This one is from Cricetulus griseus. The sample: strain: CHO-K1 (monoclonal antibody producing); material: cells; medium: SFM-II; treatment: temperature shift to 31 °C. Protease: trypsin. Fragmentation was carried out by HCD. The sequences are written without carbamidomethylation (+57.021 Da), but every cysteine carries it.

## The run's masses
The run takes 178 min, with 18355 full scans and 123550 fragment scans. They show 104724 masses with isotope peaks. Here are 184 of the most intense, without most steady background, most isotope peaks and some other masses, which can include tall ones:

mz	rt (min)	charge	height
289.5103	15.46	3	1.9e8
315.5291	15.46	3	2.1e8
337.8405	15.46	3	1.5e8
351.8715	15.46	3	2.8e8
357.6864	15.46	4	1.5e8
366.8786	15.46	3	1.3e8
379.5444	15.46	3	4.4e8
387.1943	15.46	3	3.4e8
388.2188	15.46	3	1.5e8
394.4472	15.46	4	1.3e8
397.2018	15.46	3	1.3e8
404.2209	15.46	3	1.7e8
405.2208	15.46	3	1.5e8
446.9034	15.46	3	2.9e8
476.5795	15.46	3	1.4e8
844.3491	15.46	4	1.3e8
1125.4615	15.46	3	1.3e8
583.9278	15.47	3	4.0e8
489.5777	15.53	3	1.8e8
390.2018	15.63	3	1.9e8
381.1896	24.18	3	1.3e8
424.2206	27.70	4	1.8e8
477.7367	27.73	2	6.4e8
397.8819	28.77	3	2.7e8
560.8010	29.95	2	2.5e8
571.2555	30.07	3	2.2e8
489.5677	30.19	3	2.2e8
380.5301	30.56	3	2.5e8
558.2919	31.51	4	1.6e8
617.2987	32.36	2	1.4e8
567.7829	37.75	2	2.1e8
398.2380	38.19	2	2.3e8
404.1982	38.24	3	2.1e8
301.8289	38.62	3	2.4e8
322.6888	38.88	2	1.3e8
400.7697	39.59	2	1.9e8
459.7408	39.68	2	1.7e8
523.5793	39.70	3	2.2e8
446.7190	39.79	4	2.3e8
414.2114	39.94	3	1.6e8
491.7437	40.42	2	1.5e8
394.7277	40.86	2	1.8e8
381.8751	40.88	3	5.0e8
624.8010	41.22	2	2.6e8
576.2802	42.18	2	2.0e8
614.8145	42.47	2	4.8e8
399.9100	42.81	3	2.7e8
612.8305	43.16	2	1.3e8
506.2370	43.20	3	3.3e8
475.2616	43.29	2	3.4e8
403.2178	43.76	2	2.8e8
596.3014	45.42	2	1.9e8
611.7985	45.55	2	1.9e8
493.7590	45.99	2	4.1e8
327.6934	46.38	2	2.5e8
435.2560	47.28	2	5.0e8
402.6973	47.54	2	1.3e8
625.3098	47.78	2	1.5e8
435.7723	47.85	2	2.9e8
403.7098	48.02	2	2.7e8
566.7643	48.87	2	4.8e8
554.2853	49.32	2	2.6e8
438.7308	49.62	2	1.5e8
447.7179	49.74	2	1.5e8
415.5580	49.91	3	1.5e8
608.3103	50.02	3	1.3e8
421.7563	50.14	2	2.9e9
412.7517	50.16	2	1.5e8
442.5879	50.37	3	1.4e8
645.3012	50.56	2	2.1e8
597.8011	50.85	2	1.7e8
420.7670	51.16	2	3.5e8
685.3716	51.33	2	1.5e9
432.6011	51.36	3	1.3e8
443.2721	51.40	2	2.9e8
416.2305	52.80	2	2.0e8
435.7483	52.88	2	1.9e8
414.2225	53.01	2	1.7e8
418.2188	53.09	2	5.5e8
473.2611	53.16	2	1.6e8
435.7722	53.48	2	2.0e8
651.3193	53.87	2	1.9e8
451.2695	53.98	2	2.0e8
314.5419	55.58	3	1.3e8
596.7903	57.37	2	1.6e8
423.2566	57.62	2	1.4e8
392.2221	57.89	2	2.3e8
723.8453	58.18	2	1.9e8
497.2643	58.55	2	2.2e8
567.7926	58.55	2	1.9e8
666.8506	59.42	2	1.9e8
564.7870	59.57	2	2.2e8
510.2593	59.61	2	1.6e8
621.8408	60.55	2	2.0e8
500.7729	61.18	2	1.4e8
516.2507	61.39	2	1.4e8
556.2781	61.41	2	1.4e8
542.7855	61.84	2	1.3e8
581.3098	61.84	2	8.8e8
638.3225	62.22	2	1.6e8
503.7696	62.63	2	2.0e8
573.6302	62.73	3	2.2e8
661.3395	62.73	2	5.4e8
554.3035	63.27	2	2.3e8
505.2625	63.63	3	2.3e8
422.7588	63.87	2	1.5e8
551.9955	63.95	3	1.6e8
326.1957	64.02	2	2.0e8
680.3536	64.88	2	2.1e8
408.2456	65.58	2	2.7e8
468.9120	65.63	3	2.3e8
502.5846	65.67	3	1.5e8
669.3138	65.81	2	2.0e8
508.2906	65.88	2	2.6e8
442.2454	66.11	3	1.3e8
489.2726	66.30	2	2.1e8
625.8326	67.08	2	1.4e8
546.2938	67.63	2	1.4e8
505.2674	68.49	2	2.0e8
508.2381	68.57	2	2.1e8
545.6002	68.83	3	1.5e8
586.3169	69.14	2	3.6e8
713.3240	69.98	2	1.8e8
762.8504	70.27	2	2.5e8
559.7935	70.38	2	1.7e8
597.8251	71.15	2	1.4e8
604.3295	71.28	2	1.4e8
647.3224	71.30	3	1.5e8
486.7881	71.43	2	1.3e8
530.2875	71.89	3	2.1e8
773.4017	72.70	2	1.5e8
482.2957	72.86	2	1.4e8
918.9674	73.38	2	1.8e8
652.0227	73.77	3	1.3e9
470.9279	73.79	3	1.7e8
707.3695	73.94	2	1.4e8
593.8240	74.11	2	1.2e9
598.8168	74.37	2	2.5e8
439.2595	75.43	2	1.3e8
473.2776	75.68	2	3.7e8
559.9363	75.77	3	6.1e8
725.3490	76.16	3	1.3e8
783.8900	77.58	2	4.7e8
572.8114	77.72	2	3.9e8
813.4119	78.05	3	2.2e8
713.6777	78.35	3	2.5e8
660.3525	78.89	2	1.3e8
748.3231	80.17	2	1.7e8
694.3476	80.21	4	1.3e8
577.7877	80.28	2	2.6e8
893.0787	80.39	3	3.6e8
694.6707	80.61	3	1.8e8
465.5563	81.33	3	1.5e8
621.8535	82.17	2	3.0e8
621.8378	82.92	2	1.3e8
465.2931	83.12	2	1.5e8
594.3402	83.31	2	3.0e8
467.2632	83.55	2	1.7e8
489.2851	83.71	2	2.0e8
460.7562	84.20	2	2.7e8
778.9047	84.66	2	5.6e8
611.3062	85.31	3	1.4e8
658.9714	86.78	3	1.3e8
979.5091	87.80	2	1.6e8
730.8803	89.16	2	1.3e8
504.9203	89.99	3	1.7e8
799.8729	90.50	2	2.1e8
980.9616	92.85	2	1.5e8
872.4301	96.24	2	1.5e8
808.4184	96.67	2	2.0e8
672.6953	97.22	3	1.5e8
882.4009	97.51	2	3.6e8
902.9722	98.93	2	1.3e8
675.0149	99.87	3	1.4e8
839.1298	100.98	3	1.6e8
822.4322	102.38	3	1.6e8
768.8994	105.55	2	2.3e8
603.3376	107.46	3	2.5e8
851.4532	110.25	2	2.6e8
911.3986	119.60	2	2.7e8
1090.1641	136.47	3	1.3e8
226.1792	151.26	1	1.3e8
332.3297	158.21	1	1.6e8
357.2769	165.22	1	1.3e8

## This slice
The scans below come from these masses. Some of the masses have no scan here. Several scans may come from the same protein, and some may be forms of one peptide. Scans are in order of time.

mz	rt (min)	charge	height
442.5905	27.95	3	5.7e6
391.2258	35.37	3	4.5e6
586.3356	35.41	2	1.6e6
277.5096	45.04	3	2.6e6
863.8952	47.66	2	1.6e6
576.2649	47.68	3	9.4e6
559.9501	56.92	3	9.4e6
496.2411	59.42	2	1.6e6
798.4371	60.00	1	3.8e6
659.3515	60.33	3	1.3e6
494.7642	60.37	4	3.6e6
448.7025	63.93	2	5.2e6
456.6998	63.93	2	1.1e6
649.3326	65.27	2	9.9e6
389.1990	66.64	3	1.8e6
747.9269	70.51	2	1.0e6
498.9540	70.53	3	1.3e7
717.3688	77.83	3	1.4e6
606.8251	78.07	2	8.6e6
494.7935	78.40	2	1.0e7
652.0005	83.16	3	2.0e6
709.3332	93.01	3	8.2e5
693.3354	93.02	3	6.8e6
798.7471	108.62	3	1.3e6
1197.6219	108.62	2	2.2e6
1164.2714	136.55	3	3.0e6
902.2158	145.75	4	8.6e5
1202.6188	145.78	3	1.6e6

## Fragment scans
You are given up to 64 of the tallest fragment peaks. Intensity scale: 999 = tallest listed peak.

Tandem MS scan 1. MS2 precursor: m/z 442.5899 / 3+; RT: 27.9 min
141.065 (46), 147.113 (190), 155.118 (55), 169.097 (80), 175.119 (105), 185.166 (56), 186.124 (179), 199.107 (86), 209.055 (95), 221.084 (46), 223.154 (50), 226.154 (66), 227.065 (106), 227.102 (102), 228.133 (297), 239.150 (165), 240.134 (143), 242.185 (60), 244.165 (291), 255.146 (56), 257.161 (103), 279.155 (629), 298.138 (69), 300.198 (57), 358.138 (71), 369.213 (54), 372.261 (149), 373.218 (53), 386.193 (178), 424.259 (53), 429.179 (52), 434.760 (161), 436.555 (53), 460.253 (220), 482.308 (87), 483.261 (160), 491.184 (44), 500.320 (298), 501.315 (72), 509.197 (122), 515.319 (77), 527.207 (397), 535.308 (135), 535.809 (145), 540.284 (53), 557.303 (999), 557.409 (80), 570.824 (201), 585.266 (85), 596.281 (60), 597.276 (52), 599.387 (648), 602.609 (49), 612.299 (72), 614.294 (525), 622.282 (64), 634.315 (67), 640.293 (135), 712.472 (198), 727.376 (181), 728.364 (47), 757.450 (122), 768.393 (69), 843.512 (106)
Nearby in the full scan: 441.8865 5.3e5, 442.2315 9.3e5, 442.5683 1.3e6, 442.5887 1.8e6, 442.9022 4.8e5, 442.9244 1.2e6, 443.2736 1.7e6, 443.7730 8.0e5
Interpreted peaks: y1 +K (147.113); y2 +P (244.165); y3 +K (372.261); y4 +Q (500.320); y5 +V (599.387); y5 2+ (300.198); y6 +I (712.472); y7 +M (843.512); y9 2+ +PE (535.308); y10 2+ +A (570.824); b2 +GK (186.124); b3 +A (257.161); b5 +PE (483.261); b6 +M (614.294); b7 +I (727.376); y2-H2O (226.154); y4-H2O (482.308); b2-NH3 (169.097); b3-H2O (239.150); b3-NH3 (240.134); b6-H2O (596.281); b6-NH3 (597.276); int. PE-CO (199.107); int. PE (227.102); int. VQ (228.133); int. APE (298.138); int. APEM (429.179); y9 2+ isotope (535.809)
Top hit: GKAPEMIVQKPK
Confidence: 99%
Lower-ranked matches: none

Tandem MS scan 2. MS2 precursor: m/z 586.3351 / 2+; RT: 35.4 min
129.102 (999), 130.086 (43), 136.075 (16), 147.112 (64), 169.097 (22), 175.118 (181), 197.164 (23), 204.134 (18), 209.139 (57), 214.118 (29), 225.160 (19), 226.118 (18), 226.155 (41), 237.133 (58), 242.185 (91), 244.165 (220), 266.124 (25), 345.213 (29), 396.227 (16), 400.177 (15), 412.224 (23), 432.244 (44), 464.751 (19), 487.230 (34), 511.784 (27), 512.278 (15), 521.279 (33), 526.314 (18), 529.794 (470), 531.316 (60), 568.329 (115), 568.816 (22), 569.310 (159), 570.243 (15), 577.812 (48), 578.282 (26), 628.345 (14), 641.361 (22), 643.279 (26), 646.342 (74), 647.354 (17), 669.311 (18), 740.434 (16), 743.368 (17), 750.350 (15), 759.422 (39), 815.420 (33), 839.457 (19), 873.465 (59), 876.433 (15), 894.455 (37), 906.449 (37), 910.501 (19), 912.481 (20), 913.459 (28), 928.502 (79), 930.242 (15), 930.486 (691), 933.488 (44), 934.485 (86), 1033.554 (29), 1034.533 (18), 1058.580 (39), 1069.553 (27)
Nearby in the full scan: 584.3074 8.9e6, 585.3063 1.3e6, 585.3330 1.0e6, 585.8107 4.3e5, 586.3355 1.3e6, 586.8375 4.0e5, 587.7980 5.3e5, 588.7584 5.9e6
Interpreted peaks: y1 +K (147.112); y2 +P (244.165); y3 +T (345.213); y4 +S (432.244); y5 +V (531.316); y6 +D (646.342); y7 +L (759.422); y8 +N (873.465); y9 +G (930.486); y10 +K (1058.580); y10 2+ (529.794); b2 +IK (242.185); b6 (641.361); b7 +V (740.434); b9 +ST (928.502); y1-H2O (129.102); y1-NH3 (130.086); y2-H2O (226.155); y9-H2O (912.481); y9-NH3 (913.459); y10-NH3 2+ (521.279); b2-NH3 (225.160); b4-NH3 (396.227); b9-H2O (910.501)
Top hit: IKGNLDVSTPK
Confidence: 99%
Lower-ranked matches: none

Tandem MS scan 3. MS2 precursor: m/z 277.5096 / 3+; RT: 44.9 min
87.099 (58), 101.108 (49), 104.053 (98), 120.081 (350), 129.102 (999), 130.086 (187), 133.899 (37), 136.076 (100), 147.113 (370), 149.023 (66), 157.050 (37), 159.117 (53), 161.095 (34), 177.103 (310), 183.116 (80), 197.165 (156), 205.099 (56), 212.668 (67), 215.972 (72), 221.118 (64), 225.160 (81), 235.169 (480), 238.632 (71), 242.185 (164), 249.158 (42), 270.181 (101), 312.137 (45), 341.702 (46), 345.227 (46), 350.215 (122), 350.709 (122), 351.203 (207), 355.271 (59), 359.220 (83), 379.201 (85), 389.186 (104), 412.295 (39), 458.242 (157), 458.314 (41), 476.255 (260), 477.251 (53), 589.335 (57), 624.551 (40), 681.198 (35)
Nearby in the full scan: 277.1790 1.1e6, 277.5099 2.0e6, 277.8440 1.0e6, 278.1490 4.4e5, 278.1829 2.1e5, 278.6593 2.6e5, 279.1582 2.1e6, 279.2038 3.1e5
Interpreted peaks: y1 +K (147.113); y3 +TM (379.201); y4 +P (476.255); y4 2+ (238.632); y5 +I (589.335); y6 2+ +K (359.220); b2 +IK (242.185); b3 +I (355.271); y1-H2O (129.102); y1-NH3 (130.086); y4-H2O (458.242); y6-H2O 2+ (350.215); y6-NH3 2+ (350.709); b2-NH3 (225.160); K immonium (101.108); M immonium (104.053)
Top hit: IKIPTMK
Confidence: 99%
Lower-ranked matches: none

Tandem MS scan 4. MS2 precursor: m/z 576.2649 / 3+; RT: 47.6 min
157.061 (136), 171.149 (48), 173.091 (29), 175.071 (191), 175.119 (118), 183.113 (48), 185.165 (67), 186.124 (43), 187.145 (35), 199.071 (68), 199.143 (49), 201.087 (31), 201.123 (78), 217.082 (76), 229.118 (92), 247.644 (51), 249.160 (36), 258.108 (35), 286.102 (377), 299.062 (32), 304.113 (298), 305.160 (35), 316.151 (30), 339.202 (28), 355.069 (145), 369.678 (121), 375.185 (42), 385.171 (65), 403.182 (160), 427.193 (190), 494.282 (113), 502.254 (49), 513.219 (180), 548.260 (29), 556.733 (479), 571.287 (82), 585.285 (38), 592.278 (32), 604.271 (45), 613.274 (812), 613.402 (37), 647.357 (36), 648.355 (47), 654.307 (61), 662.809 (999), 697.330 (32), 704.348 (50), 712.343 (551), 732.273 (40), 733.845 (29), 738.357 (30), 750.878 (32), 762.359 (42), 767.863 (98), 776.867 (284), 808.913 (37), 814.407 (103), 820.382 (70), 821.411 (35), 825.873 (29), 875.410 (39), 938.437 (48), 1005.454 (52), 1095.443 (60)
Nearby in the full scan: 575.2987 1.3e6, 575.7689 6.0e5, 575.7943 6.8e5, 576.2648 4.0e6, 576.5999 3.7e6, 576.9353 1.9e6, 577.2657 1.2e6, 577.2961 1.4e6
Interpreted peaks: y1 +R (175.119); y3 +YR (494.282); y3 2+ (247.644); y4 2+ +D (305.160); y5 +E (738.357); y5 2+ (369.678); y6 2+ +D (427.193); y8 2+ +GD (513.219); y9 2+ +S (556.733); y10 2+ +L (613.274); y11 2+ +V (662.809); y12 2+ +V (712.343); y13 2+ +E (776.867); y14 2+ +S (820.382); b2 +SS (175.071); b3 +E (304.113); b4 +V (403.182); b5 +V (502.254); y4-NH3 (592.278); y10-H2O 2+ (604.271); y13-H2O 2+ (767.863); b2-H2O (157.061); b3-H2O (286.102); b4-H2O (385.171); a4 (375.185); int. VV-CO (171.149); int. LS-H2O (183.113); int. SE-H2O (199.071); int. VV (199.143); int. LS (201.123); int. SE (217.082); int. EV (229.118); int. SEV (316.151)
Top hit: SSEVVLSGDDEDYRR
Confidence: 99%
Lower-ranked matches: none

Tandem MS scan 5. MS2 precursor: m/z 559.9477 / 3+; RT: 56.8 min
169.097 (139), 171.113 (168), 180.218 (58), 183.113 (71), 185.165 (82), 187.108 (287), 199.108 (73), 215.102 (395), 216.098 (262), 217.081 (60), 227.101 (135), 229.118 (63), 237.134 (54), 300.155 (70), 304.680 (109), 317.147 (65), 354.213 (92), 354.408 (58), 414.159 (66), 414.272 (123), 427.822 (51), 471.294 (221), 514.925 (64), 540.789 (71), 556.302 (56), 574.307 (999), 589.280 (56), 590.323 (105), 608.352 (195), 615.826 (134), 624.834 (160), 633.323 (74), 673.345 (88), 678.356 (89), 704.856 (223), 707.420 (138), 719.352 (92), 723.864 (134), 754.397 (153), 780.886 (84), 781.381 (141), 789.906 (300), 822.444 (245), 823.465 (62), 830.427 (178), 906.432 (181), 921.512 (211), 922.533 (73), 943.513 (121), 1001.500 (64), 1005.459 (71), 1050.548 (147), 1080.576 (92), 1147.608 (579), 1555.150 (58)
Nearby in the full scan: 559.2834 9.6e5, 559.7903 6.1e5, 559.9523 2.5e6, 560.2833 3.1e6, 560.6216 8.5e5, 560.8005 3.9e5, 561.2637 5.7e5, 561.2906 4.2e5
Interpreted peaks: y4 (414.272); y5 +G (471.294); y6 +H (608.352); y6 2+ (304.680); y7 +V (707.420); y7 2+ (354.213); y8 +D (822.444); y9 +V (921.512); y10 +E (1050.548); y11 +P (1147.608); y11 2+ (574.307); y12 2+ +T (624.834); b2 +VD (215.102); y12-H2O 2+ (615.826); y13-NH3 2+ (673.345); y14-NH3 2+ (723.864); y15-H2O 2+ (780.886); y15-NH3 2+ (781.381); a2 (187.108); int. GL (171.113); int. TP (199.108); int. TN (216.098); int. DT (217.081); int. PE (227.101); int. EV (229.118); int. VH (237.134); int. TNT (317.147)
Top hit: VDTNTPEVDVHGPGLK
Confidence: 90%
Lower-ranked matches: none

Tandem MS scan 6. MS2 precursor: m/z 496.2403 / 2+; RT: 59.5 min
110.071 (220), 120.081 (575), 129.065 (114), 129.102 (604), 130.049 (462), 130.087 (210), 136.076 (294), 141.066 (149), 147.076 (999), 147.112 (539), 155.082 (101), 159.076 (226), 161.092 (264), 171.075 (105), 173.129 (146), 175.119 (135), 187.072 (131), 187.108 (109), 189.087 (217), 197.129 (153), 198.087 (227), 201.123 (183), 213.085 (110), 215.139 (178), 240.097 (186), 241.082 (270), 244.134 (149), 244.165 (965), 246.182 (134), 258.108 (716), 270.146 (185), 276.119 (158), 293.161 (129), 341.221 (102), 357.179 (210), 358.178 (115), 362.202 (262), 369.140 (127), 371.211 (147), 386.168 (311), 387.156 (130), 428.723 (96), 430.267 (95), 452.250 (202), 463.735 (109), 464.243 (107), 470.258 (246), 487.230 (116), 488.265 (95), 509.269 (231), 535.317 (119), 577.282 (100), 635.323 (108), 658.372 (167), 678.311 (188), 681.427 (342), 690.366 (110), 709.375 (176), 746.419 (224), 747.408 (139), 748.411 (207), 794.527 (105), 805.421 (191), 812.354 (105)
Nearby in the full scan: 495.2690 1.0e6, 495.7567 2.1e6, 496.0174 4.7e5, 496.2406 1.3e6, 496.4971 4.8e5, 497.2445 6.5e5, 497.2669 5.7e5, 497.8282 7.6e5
Interpreted peaks: y1 +K (147.112); y2 +P (244.165); y4 +SV (430.267); y6 +DI (658.372); y7 +M(ox) (805.421); b2 +AD (187.072); y1-H2O (129.102); y1-NH3 (130.087); a2 (159.076); parent-CH4SO 2+ (464.243); parent-H2O 2+ (487.230)
Top hit: ADM(ox)DISVPK
Confidence: 99%
Lower-ranked matches: none

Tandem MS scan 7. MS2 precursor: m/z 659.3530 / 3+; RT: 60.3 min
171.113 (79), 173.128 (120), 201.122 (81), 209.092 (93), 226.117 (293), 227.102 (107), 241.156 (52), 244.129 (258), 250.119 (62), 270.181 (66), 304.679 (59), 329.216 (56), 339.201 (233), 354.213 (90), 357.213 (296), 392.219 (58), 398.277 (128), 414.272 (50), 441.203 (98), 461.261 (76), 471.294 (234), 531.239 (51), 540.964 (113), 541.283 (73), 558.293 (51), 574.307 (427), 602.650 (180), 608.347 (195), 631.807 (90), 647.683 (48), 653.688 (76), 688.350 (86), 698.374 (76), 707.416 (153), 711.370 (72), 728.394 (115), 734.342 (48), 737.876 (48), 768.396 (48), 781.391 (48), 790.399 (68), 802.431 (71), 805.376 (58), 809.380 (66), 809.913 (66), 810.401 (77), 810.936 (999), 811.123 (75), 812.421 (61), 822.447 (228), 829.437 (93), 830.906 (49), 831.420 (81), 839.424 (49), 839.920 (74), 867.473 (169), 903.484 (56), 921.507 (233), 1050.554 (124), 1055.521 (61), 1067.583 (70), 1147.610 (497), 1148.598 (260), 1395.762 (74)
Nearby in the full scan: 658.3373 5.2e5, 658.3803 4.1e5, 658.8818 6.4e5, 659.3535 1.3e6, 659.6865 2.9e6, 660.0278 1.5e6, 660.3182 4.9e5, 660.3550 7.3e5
Relative to scan 5, this peptide measures about 298.22 Da heavier. Shared peaks include scan 5's y6 2+, y7, y7 2+, y8, y9, y10, y11 and y11 2+.
Interpreted peaks: y4 (414.272); y5 +G (471.294); y6 +H (608.347); y6 2+ (304.679); y7 +V (707.416); y7 2+ (354.213); y8 +D (822.447); y9 +V (921.507); y9 2+ (461.261); y10 +E (1050.554); y11 +P (1147.610); y11 2+ (574.307); y16 2+ (839.424); y17 2+ +K (903.484); y17 3+ (602.650); b2 +GL (171.113); b4 +KV (398.277); b7 +DTN (728.394); b8 +T (829.437); b10 +PE (1055.521); y15-NH3 2+ (781.391); y16-NH3 2+ (830.906); b7-NH3 (711.370); b8-NH3 (812.421); parent-NH3 3+ (653.688); y16 2+ isotope (839.920)
Top hit: GLKVDTNTPEVDVHGPGLK
Confidence: 99%
Lower-ranked matches: none

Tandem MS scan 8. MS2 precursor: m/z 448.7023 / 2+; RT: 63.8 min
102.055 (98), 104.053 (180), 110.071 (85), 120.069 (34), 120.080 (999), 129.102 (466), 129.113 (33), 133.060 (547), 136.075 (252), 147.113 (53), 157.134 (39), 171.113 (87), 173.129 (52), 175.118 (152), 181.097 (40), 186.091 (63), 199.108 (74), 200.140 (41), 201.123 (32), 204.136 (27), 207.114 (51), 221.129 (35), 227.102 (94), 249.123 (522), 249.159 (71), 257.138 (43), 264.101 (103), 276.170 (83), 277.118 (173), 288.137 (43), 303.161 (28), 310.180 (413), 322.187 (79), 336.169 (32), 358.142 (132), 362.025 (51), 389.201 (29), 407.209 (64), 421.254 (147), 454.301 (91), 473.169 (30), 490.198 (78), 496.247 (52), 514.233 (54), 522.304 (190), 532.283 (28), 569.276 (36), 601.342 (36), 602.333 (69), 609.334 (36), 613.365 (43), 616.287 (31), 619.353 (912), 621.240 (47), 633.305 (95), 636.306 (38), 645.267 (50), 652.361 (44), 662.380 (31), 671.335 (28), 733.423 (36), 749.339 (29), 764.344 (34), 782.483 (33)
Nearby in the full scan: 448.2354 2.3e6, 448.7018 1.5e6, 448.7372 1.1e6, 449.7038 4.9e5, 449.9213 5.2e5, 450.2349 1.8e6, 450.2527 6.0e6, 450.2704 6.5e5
Interpreted peaks: y1 +N (133.060); y2 +M (264.101); y4 +PE (490.198); y5 +M (621.240); y6 +K (749.339); b2 +FK (276.170); b3 +M (407.209); b5 +PE (633.305); b6 +M (764.344); y4-NH3 (473.169); b3-H2O (389.201); b5-NH3 (616.287); int. MPE (358.142); E immonium (102.055); M immonium (104.053); F immonium (120.080)
Top hit: FKMPEMN
Confidence: 90%
Lower-ranked matches: none

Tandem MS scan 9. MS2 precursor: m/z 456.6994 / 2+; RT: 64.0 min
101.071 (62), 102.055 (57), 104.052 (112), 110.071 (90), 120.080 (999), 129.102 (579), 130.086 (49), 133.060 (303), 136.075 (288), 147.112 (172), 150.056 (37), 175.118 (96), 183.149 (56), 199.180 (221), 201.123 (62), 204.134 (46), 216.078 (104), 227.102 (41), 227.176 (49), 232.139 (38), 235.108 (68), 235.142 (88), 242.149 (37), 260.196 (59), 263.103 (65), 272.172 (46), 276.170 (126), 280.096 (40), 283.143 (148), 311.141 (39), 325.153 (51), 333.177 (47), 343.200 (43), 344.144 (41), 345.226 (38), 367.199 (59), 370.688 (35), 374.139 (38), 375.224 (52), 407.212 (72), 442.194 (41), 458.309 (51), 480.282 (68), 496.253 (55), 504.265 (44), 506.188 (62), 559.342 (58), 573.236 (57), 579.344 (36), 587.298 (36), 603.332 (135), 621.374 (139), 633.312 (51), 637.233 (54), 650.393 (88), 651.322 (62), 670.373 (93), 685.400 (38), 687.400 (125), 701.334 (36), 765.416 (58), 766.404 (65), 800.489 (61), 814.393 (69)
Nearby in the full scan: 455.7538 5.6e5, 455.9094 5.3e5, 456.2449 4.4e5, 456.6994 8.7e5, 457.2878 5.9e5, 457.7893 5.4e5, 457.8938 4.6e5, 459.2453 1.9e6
Against scan 8, the neutral mass is about 15.99 Da heavier. The peaks in common include that scan's b2, b3, b5 and y1. Moved by the same mass: that scan's y2 to 280.096, y4 to 506.188, y5 to 637.233.
Interpreted peaks: y1 +N (133.060); y2 +M(ox) (280.096); y4 +PE (506.188); y5 +M (637.233); b2 +FK (276.170); b3 +M (407.212); b4 +P (504.265); b5 +E (633.312); y4-CH4SO (442.194); y5-CH4SO (573.236); int. PEM(ox) (374.139); E immonium (102.055); M immonium (104.052); F immonium (120.080)
Top hit: FKMPEM(ox)N
Confidence: 95%
Lower-ranked matches: none

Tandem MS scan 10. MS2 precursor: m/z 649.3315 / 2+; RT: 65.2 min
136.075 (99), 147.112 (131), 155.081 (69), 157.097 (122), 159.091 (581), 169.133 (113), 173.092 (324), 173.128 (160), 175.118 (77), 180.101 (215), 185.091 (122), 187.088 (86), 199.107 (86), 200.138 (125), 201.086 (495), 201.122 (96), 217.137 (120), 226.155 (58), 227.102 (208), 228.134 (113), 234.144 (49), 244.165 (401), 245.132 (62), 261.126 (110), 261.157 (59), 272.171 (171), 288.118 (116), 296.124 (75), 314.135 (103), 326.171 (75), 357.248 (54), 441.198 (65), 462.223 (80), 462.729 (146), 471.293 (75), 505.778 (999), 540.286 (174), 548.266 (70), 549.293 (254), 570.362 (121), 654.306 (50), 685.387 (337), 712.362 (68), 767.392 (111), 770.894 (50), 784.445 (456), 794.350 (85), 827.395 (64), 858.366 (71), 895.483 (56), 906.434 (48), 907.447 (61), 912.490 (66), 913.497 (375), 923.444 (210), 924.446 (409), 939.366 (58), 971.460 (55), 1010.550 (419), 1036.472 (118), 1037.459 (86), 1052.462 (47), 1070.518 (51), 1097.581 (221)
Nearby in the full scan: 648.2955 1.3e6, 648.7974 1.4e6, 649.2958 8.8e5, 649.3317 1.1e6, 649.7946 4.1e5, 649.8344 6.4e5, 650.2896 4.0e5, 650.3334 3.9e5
Interpreted peaks: y1 +K (147.112); y2 +P (244.165); y3 +L (357.248); y4 +N (471.293); y5 +V (570.362); y6 +D (685.387); y8 +EV (913.497); y9 +P (1010.550); y9 2+ (505.778); y10 +S (1097.581); y10 2+ (549.293); b2 +AE (201.086); b3 +S (288.118); y2-H2O (226.155); y8-H2O (895.483); y10-H2O 2+ (540.286); a2 (173.092); int. SP-CO (157.097); int. SP (185.091); int. PE-CO (199.107); int. NL-CO (200.138); int. PE (227.102); int. NL (228.134); int. ESP-H2O (296.124); int. ESP (314.135); int. PEV (326.171); int. PEVD (441.198); int. PEVDVN (654.306)
Top hit: AESPEVDVNLPK
Confidence: 99%
Lower-ranked matches: none

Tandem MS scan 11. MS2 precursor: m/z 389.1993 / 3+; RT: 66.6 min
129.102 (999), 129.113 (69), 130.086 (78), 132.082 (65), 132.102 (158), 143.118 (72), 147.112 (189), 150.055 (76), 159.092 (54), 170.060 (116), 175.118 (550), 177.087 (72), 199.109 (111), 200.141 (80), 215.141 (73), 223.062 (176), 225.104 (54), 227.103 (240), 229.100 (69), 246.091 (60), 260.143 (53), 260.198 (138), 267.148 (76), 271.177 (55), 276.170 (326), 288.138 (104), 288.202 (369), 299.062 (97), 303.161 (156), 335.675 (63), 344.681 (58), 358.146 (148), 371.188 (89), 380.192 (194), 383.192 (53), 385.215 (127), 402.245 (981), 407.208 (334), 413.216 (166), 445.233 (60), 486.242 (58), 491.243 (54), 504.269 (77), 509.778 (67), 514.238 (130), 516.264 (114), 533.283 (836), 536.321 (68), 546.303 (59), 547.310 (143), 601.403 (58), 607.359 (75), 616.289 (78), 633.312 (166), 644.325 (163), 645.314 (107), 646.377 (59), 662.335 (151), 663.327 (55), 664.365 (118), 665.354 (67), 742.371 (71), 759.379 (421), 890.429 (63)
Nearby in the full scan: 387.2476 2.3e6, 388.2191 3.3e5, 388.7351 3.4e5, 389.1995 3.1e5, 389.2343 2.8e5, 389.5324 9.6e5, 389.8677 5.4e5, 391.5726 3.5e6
Relative to scan 8, this peptide measures about 269.19 Da heavier. Recurring here: that scan's b2, b3 and b5. Moved by the same mass: that scan's y1 to 402.245 (y3 here), y2 to 533.283 (y4 here), y4 to 759.379 (y6 here), y5 to 890.429 (y7 here).
Interpreted peaks: y1 +R (175.118); y2 +I (288.202); y3 +N (402.245); y4 +M (533.283); y4 2+ (267.148); y5 +E (662.335); y6 +P (759.379); y6 2+ (380.192); y7 +M (890.429); b2 +FK (276.170); b3 +M (407.208); b4 +P (504.269); b5 +E (633.312); y2-NH3 (271.177); y3-NH3 (385.215); y4-NH3 (516.264); y5-H2O (644.325); y5-NH3 (645.314); y6-H2O 2+ (371.188); b5-NH3 (616.289); parent-H2O 3+ (383.192); int. PE-CO (199.109); int. PE (227.103); int. MP (229.100); int. MN (246.091); int. KM (260.143); R immonium (129.113)
Top hit: FKMPEMNIR
Confidence: 98%
Lower-ranked matches: none

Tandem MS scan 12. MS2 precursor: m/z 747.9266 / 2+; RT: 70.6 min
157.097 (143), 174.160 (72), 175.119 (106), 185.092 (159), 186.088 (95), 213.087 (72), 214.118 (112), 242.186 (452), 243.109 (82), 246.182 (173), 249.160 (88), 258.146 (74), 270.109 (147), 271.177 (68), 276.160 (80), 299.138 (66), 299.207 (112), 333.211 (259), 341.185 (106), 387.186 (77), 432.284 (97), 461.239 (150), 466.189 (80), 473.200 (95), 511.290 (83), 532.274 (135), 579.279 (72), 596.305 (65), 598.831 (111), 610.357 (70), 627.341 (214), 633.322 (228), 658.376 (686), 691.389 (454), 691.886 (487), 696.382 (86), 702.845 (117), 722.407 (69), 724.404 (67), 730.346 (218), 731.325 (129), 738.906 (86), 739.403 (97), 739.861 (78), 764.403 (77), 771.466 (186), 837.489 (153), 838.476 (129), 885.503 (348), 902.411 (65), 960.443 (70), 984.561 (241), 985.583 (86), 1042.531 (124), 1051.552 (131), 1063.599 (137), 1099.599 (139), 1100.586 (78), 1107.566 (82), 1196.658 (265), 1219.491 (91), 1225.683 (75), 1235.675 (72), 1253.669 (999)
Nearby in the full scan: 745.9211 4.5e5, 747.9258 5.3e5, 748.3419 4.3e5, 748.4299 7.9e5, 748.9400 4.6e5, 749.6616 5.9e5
Interpreted peaks: y2 +VK (246.182); y3 +S (333.211); y4 +V (432.284); y6 +PE (658.376); y7 +L (771.466); y8 +N (885.503); y9 +V (984.561); y10 +D (1099.599); y11 +P (1196.658); y11 2+ (598.831); y12 +G (1253.669); y12 2+ (627.341); y13 2+ +K (691.389); b2 +LK (242.186); b3 +G (299.207); b5 +PD (511.290); b6 +V (610.357); b7 +N (724.404); b8 +L (837.489); b10 +PE (1063.599); y12-H2O (1235.675); parent-NH3 2+ (739.403); int. PD-CO (185.092); int. PD (213.087); int. VN (214.118); int. GPD (270.109); y13 2+ isotope (691.886)
Top hit: LKGPDVNLPEVSVK
Confidence: 99%
Lower-ranked matches: none

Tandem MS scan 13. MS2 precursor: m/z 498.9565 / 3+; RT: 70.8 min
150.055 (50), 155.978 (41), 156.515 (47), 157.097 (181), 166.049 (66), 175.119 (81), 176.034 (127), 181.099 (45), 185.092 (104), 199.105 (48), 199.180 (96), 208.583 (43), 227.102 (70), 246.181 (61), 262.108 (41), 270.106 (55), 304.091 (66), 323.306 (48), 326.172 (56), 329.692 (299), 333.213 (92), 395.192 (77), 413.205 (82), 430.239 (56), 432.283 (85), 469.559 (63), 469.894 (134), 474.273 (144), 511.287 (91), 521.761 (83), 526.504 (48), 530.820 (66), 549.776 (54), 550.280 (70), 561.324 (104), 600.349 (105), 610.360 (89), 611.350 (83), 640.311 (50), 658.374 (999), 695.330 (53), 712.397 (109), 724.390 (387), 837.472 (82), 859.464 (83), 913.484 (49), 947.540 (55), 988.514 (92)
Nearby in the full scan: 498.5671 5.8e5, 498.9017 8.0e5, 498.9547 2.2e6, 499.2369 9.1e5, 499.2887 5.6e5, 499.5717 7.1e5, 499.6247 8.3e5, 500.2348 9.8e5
Same neutral mass as scan 12, at another charge and at about the same time. Shared peaks include scan 12's b5, b6, b7, b8, y2, y3, y4 and y6.
Interpreted peaks: y2 +VK (246.181); y3 +S (333.213); y4 +V (432.283); y5 +E (561.324); y6 +P (658.374); y6 2+ (329.692); b5 (511.287); b6 +V (610.360); b7 +N (724.390); b8 +L (837.472); int. PE (227.102); int. GPD (270.106); int. PEV (326.172); int. PEVS (413.205)
Top hit: LKGPDVNLPEVSVK
Confidence: 99%
Lower-ranked matches: none

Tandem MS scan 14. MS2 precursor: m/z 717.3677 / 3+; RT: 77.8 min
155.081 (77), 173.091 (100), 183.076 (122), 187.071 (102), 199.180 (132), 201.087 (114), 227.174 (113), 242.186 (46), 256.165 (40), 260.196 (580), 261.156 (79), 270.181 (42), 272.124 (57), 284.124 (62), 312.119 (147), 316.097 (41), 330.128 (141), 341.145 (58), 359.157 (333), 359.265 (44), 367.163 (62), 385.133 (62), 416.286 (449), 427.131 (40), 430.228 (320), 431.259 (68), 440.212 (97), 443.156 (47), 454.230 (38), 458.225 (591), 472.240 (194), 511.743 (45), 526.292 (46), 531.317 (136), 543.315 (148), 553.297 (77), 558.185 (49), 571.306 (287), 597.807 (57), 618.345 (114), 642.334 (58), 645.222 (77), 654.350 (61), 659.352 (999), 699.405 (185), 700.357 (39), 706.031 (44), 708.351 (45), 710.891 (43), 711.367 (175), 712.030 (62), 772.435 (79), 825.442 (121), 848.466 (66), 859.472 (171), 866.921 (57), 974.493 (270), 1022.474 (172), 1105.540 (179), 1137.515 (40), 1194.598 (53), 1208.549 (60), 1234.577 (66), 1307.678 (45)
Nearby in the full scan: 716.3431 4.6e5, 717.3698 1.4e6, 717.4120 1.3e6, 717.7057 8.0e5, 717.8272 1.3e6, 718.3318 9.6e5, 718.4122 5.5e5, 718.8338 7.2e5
Interpreted peaks: y2 +LK (260.196); y4 +VG (416.286); y8 (848.466); y11 +NTM (1194.598); y11 2+ (597.807); y12 +L (1307.678); y12 2+ (654.350); y13 2+ +L (710.891); y15 2+ +TQ (825.442); y2-H2O (242.186); b4-NH3 (385.133); parent-H2O 3+ (711.367); int. VGL (270.181); int. EVTQ (458.225)
Top hit: QSGEVTQLLNTMGHHTVGLK
Confidence: 80%
Lower-ranked matches: something unlisted (20%)

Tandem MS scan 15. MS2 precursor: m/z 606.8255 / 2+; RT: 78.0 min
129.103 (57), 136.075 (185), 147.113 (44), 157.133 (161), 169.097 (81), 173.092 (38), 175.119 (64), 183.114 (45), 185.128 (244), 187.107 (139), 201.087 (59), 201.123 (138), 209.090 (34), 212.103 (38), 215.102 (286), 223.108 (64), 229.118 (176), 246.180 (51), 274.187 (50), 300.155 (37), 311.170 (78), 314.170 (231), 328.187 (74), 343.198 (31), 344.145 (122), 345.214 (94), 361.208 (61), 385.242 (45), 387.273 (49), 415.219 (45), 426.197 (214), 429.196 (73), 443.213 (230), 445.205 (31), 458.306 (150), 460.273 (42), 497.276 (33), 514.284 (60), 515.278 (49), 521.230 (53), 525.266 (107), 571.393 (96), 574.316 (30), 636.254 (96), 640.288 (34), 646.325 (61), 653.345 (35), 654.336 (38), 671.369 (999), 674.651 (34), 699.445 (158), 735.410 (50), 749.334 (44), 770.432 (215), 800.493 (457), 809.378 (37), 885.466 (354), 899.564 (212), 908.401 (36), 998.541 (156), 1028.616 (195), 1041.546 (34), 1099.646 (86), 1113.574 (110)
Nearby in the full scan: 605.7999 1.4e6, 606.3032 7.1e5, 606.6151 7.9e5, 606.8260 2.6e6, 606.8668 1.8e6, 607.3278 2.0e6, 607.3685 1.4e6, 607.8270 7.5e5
Interpreted peaks: y1 +K (147.113); y2 +V (246.180); y3 +D (361.208); y4 +V (460.273); y5 +N (574.316); y6 +P (671.369); y7 +V (770.432); y8 +D (885.466); y9 +I (998.541); y10 +D (1113.574); b2 +VD (215.102); b3 +I (328.187); b4 +D (443.213); y1-H2O (129.103); y3-H2O (343.198); y6-NH3 (654.336); a2 (187.107); a4 (415.219); int. VPN (311.170); int. DID (344.145); int. DVPN (426.197); int. PNVDV (525.266)
Top hit: VDIDVPNVDVK
Confidence: 99%
Lower-ranked matches: none
Another precursor seems to contribute: LAEVTQIAIVR, charge 2, m/z 606.87; its peaks: y1 (175.119); b2 (185.128); y2 (274.187); b3 (314.170); y4 (458.306); b5 (514.284); y5 (571.393); y6 (699.445); y7 (800.493); y8 (899.564); y10 (1099.646)

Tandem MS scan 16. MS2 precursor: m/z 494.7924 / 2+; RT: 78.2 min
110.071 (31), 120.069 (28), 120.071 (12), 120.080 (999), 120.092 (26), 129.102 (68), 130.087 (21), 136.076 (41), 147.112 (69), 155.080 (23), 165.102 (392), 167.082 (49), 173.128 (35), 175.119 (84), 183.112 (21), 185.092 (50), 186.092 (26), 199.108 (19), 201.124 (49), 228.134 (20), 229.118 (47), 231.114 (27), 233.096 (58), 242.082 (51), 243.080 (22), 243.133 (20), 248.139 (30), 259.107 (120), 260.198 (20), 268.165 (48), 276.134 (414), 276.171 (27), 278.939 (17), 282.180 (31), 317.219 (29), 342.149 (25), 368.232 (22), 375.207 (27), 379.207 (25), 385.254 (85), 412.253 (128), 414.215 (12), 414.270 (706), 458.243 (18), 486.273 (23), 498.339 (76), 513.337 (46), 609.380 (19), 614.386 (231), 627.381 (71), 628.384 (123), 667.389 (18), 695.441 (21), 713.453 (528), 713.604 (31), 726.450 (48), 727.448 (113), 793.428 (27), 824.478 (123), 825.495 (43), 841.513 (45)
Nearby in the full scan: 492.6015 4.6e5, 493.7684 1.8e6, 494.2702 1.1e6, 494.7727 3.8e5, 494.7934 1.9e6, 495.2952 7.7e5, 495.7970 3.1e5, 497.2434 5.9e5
Interpreted peaks: y1 +K (147.112); y2 +I (260.198); y3 +G (317.219); y4 +P (414.270); y5 +V (513.337); y6 +T (614.386); y7 +V (713.453); y8 +Q (841.513); b2 +FQ (276.134); b3 +V (375.207); y1-H2O (129.102); y1-NH3 (130.087); y7-H2O (695.441); y8-H2O 2+ (412.253); b2-NH3 (259.107); b4-H2O (458.243); a2 (248.139); int. PG (155.080); int. VT-CO (173.128); int. VT-H2O (183.112); int. VT (201.124); int. QV (228.134); int. PGI (268.165); F immonium (120.080)
Top hit: FQVTVPGIK
Confidence: 99%
Lower-ranked matches: none

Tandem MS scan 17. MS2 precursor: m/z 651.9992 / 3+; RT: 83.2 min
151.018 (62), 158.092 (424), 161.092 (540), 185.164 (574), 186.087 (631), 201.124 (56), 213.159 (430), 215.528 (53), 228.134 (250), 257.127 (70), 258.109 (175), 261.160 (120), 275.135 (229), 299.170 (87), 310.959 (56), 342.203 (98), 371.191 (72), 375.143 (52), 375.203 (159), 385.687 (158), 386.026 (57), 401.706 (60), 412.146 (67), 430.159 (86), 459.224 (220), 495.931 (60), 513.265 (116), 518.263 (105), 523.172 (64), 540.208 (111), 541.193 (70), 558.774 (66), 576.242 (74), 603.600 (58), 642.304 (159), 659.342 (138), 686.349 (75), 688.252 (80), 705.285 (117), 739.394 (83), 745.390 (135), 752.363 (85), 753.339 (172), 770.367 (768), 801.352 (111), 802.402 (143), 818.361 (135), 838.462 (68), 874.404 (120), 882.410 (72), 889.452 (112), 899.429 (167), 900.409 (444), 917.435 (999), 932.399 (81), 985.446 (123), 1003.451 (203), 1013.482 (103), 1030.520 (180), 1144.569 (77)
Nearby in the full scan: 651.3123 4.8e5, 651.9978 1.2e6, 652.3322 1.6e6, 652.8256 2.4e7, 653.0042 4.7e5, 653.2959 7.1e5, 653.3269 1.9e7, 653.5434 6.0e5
Interpreted peaks: y6 (745.390); y7 +G (802.402); y7 2+ (401.706); b7 (739.394); b8 +V (838.462)
Top hit: VDIKAPDVEGQGPDWSLK
Confidence: 60%
Lower-ranked matches: something unlisted (40%)

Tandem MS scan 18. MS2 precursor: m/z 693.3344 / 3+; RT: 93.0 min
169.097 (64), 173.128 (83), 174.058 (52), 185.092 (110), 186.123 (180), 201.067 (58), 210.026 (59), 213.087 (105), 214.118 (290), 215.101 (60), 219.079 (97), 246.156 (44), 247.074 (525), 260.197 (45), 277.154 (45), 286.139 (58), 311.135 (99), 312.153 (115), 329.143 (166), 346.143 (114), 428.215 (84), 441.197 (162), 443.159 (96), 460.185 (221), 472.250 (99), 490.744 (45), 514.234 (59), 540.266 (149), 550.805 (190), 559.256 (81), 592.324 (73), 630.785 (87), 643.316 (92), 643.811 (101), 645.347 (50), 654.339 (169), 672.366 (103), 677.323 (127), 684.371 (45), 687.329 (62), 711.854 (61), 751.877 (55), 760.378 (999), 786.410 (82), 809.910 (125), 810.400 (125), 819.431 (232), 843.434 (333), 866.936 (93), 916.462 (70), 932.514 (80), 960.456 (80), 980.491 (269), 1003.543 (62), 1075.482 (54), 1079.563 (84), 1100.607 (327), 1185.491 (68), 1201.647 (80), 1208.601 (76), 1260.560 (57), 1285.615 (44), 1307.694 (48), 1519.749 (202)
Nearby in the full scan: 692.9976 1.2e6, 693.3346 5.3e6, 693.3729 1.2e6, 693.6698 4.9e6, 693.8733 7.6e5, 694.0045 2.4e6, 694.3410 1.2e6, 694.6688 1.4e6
Interpreted peaks: y2 +LK (260.197); y6 (786.410); y7 +G (843.434); y8 +H (980.491); y8 2+ (490.744); y9 +V (1079.563); y10 +E (1208.601); y11 2+ +V (654.339); y12 2+ +D (711.854); y13 +P (1519.749); y13 2+ (760.378); y14 2+ +V (809.910); y15 2+ +N (866.936); y16 2+ +V (916.462); b2 +MD (247.074); b3 +V (346.143); b4 +N (460.185); b5 +V (559.256); b4-NH3 (443.159); a2 (219.079); parent-H2O 3+ (687.329); int. PD-CO (185.092); int. VN-CO (186.123); int. PD (213.087); int. VN (214.118); int. DV (215.101); int. VPD (312.153); int. DVN (329.143); int. DVNV (428.215); int. PDVE (441.197); int. PDVEV (540.266); int. PDVEVH (677.323)
Top hit: MDVNVPDVEVHGPEWNLK
Confidence: 99%
Lower-ranked matches: none

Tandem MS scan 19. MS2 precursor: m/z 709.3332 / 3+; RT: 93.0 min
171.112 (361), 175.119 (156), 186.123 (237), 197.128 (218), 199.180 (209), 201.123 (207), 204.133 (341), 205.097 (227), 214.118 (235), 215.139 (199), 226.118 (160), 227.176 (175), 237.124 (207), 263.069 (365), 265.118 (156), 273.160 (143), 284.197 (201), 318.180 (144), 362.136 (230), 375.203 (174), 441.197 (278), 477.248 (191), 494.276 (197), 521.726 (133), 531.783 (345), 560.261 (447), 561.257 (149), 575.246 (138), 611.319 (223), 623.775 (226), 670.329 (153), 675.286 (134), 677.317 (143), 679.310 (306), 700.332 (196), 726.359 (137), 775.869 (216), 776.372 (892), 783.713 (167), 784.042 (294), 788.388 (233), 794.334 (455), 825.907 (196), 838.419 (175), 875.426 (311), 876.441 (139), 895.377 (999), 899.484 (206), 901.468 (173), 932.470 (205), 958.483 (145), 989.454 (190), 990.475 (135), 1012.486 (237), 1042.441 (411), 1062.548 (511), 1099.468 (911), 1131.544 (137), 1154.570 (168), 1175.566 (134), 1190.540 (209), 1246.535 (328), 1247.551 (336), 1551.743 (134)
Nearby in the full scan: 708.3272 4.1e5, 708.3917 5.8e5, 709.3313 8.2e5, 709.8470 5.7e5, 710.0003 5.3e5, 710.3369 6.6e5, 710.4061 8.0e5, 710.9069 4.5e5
Interpreted peaks: y7 (875.426); y8 +H (1012.486); y11 2+ +VEV (670.329); y13 +PD (1551.743); y13 2+ (776.372); y14 2+ +V (825.907); y16 2+ +VN (932.470); b2 +M(ox)D (263.069); b3 +V (362.136); b5 +NV (575.246)
Top hit: M(ox)DVNVPDVEVHGPEW(diox)NLK
Confidence: 30%
Lower-ranked matches: something unlisted (70%)

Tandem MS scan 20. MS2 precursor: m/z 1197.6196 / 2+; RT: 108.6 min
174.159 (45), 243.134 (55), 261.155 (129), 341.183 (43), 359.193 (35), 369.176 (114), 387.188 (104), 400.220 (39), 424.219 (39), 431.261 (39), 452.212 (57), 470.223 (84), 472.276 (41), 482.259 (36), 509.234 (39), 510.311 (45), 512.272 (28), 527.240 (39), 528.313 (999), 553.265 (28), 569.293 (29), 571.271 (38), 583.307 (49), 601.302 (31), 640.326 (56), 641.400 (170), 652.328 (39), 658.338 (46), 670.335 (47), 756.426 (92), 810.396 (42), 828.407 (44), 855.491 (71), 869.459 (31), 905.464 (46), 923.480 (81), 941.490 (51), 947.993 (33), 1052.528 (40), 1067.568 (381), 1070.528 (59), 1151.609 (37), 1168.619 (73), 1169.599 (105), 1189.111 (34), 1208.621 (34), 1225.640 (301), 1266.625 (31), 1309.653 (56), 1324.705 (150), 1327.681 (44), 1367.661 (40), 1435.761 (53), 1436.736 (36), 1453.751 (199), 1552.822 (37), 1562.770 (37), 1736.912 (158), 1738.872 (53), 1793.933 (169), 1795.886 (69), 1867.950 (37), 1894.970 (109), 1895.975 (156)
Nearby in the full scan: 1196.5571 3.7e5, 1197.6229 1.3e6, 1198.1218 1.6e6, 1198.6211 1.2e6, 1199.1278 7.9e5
Interpreted peaks: y3 +GGK (261.155); y5 +GL (431.261); y6 +P (528.313); y7 +I (641.400); y8 +D (756.426); y9 +V (855.491); y11 +PD (1067.568); y12 +T (1168.619); y13 +G (1225.640); y14 +V (1324.705); y15 +E (1453.751); y16 +V (1552.822); y18 +PS (1736.912); y19 +G (1793.933); y20 +T (1894.970); y20 2+ (947.993); b2 +IE (243.134); b4 +GS (387.188); b7 +ITG (658.338); b10 +PSV (941.490); b11 +E (1070.528); b12 +V (1169.599); b14 +GT (1327.681); y15-H2O (1435.761); y15-NH3 (1436.736); b4-H2O (369.176); b5-H2O (482.259); b6-H2O (583.307); b7-H2O (640.326); b10-H2O (923.480); b11-H2O (1052.528); b12-H2O (1151.609); b13-H2O (1208.621); b14-H2O (1309.653); a4 (359.193); parent-NH3 2+ (1189.111); int. GPSV (341.183); int. PSVEV (512.272); int. PSVEVG (569.293); y20 isotope (1895.975)
Top hit: IEGSITGPSVEVGTPDVDIPGLGGK
Confidence: 99%
Lower-ranked matches: none

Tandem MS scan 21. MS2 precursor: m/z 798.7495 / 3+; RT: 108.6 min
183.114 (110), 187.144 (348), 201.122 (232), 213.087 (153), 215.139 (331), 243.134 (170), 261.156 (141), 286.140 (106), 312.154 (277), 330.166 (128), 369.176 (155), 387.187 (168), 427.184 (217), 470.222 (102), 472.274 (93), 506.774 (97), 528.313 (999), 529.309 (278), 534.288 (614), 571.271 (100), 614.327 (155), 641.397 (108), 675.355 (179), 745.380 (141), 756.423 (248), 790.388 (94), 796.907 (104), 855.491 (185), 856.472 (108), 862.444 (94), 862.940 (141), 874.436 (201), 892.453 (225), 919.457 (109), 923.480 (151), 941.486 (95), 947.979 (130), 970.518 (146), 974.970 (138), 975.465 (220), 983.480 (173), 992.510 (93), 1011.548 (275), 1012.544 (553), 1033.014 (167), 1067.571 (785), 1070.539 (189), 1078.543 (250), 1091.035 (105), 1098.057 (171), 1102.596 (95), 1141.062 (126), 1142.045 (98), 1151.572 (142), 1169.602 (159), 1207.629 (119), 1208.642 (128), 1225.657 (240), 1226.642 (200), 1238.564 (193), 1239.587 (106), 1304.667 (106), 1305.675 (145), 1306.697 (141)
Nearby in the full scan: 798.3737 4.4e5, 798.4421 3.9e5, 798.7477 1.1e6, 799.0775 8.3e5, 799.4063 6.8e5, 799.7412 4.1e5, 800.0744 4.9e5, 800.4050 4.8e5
The same neutral mass as scan 20, in a different charge state and at about the same time. Recurring here: scan 20's b12, y3, y6, y7, y8, y9, y11 and y20 2+.
Interpreted peaks: y3 +GGK (261.156); y6 +PGL (528.313); y7 +I (641.397); y8 +D (756.423); y9 +V (855.491); y10 +D (970.518); y11 +P (1067.571); y11 2+ (534.288); y20 2+ (947.979); b2 +IE (243.134); b4 +GS (387.187); b10 (941.486); b11 +E (1070.539); b12 +V (1169.602); y13-H2O (1207.629); y14-H2O (1306.697); b4-H2O (369.176); b10-H2O (923.480); a2 (215.139); int. SI-H2O (183.114); int. SI (201.122); int. PD (213.087); int. EVG (286.140); int. PDV (312.154); int. PDVD (427.184); y13-H2O isotope (1208.642)
Top hit: IEGSITGPSVEVGTPDVDIPGLGGK
Confidence: 99%
Lower-ranked matches: none

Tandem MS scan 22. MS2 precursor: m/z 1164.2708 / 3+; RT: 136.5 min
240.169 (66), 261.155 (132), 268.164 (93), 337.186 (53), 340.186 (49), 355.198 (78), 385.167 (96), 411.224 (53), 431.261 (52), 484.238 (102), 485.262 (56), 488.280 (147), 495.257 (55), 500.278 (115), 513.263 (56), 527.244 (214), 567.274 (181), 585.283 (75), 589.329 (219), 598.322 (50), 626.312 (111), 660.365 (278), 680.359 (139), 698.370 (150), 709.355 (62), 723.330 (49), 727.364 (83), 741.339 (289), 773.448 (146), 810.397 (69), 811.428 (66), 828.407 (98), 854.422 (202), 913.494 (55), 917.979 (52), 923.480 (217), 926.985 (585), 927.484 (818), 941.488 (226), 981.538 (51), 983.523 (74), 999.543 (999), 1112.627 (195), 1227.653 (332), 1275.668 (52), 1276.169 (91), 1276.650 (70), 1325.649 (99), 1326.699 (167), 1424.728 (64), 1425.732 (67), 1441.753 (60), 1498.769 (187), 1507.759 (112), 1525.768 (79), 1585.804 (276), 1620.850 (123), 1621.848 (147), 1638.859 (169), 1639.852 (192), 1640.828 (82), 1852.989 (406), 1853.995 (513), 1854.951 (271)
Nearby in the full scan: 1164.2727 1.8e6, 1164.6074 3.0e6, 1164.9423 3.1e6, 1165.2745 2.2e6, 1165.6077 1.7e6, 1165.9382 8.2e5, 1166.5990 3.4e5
Interpreted peaks: y3 +GGK (261.155); y5 +GL (431.261); y6 +G (488.280); y7 +T (589.329); y8 +A (660.365); y9 +I (773.448); y11 +PE (999.543); y11 2+ (500.278); y12 +L (1112.627); y13 +D (1227.653); y15 +DV (1441.753); y16 +G (1498.769); y17 +S (1585.804); y20 2+ +PGI (926.985); y21 2+ +L (983.523); y27 2+ (1275.668); b6 (513.263); b8 +DV (727.364); b9 +T (828.407); b10 +L (941.488); b14 (1325.649); b15 +V (1424.728); b16 +T (1525.768); b17 +L (1638.859); y11-H2O (981.538); y20-H2O 2+ (917.979); b6-H2O (495.257); b8-H2O (709.355); b9-H2O (810.397); b10-H2O (923.480); b16-H2O (1507.759); b17-H2O (1620.850); a10 (913.494); int. LPG (268.164); int. LPE (340.186); int. PGIS (355.198); int. PEIA (411.224); int. PTGEV (484.238); int. PGISGD (527.244); int. PTGEVT (585.283); y20 2+ isotope (927.484); y27 2+ isotope (1276.169); b15 isotope (1425.732); b17-H2O isotope (1621.848); b17 isotope (1639.852)
Top hit: GEGVGIDVTLPTGEVTLPGISGDVDLPEIATGGLGGK
Confidence: 99%
Lower-ranked matches: none

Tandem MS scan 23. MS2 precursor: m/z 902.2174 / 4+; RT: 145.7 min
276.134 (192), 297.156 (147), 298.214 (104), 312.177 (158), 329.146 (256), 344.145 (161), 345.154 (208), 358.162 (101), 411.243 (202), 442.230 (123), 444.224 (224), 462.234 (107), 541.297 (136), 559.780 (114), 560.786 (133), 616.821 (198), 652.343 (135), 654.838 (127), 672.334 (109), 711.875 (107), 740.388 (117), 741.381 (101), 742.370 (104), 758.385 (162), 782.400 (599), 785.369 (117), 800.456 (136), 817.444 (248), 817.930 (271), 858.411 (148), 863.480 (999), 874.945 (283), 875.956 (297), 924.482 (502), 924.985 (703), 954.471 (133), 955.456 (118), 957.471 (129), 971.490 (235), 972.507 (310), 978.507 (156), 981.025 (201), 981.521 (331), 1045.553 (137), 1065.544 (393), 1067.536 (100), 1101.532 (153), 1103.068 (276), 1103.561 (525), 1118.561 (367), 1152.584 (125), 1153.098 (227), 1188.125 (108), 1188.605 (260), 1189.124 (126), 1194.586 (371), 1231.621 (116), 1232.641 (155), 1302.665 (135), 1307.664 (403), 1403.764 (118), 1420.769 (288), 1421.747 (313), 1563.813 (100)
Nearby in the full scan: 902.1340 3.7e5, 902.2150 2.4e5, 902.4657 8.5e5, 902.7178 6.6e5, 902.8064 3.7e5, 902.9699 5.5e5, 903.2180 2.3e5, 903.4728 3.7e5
Interpreted peaks: y2 +HR (312.177); y3 +V (411.243); y7 (863.480); y8 +D (978.507); y9 +S (1065.544); y10 +E (1194.586); y11 +L (1307.664); y12 +I (1420.769); y15 2+ +GGV (817.444); y16 2+ +D (874.945); y17 2+ +V (924.482); y18 2+ +I (981.025); y19 2+ +E (1045.553); y20 2+ +D (1103.068); y21 2+ +V (1152.584); y22 2+ +A (1188.125); y30 3+ (1103.561); b3 +ALL (298.214); b5 +EN (541.297); b6 +M (672.334); b8 +EG (858.411); b9 +L (971.490); b10 +F (1118.561); b11 +L (1231.621); b12 +A (1302.665); y18-NH3 2+ (972.507); b9-NH3 (954.471); b10-NH3 (1101.532); int. VDGG (329.146); int. VDE (344.145); int. DEI (358.162); y17 2+ isotope (924.985); y18 2+ isotope (981.521)
Top hit: ALLENMEGLFLAVDEIVDGGVILESDPQQVVHR
Confidence: 99%
Lower-ranked matches: none

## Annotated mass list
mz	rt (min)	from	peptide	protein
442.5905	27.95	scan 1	GKAPEMIVQKPK	Ahnak
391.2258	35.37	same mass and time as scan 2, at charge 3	IKGNLDVSTPK	Ahnak
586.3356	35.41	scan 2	IKGNLDVSTPK	Ahnak
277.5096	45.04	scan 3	IKIPTMK	Ahnak
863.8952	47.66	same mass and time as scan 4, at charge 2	SSEVVLSGDDEDYRR	Ahnak
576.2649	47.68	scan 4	SSEVVLSGDDEDYRR	Ahnak
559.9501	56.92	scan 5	VDTNTPEVDVHGPGLK	Ahnak
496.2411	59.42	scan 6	ADM(ox)DISVPK	Ahnak
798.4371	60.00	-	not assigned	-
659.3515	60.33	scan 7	GLKVDTNTPEVDVHGPGLK	Ahnak
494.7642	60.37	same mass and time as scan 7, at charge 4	GLKVDTNTPEVDVHGPGLK	Ahnak
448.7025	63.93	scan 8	FKMPEMN	Ahnak
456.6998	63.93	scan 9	FKMPEM(ox)N	Ahnak
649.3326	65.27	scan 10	AESPEVDVNLPK	Ahnak
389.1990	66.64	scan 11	FKMPEMNIR	Ahnak
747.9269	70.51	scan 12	LKGPDVNLPEVSVK	Ahnak
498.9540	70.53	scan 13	LKGPDVNLPEVSVK	Ahnak
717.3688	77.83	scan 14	QSGEVTQLLNTMGHHTVGLK (uncertain)	Ahnak, if the peptide is right
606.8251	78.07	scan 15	VDIDVPNVDVK	Ahnak
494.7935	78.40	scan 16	FQVTVPGIK	Ahnak
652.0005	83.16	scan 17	VDIKAPDVEGQGPDWSLK (uncertain)	Ahnak, if the peptide is right
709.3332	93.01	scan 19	M(ox)DVNVPDVEVHGPEW(diox)NLK (only a guess)	Ahnak, if the peptide is right
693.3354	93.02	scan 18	MDVNVPDVEVHGPEWNLK	Ahnak
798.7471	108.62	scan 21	IEGSITGPSVEVGTPDVDIPGLGGK	Ahnak
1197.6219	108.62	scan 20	IEGSITGPSVEVGTPDVDIPGLGGK	Ahnak
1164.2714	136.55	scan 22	GEGVGIDVTLPTGEVTLPGISGDVDLPEIATGGLGGK	Ahnak
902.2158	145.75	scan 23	ALLENMEGLFLAVDEIVDGGVILESDPQQVVHR	Copz1
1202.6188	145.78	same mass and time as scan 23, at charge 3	ALLENMEGLFLAVDEIVDGGVILESDPQQVVHR	Copz1

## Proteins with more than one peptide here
- Scans 1, 2, 3, 4, 5, 6, 7, 8, 9, 10, 11, 12, 13, 15, 16, 18, 20, 21 and 22: 16 peptides of Neuroblast differentiation-associated protein AHNAK isoform X20 (Ahnak, A0A9J7GVT0). These scans cover residues 110-124, 246-254, 307-313, 406-430, 448-484, 490-501, 612-629, 682-695, 730-748, 806-814, 859-869, 892-903, 1025-1033 and 1081-1091 of its 5551 residues. Scans 14, 17 and 19 may belong here too.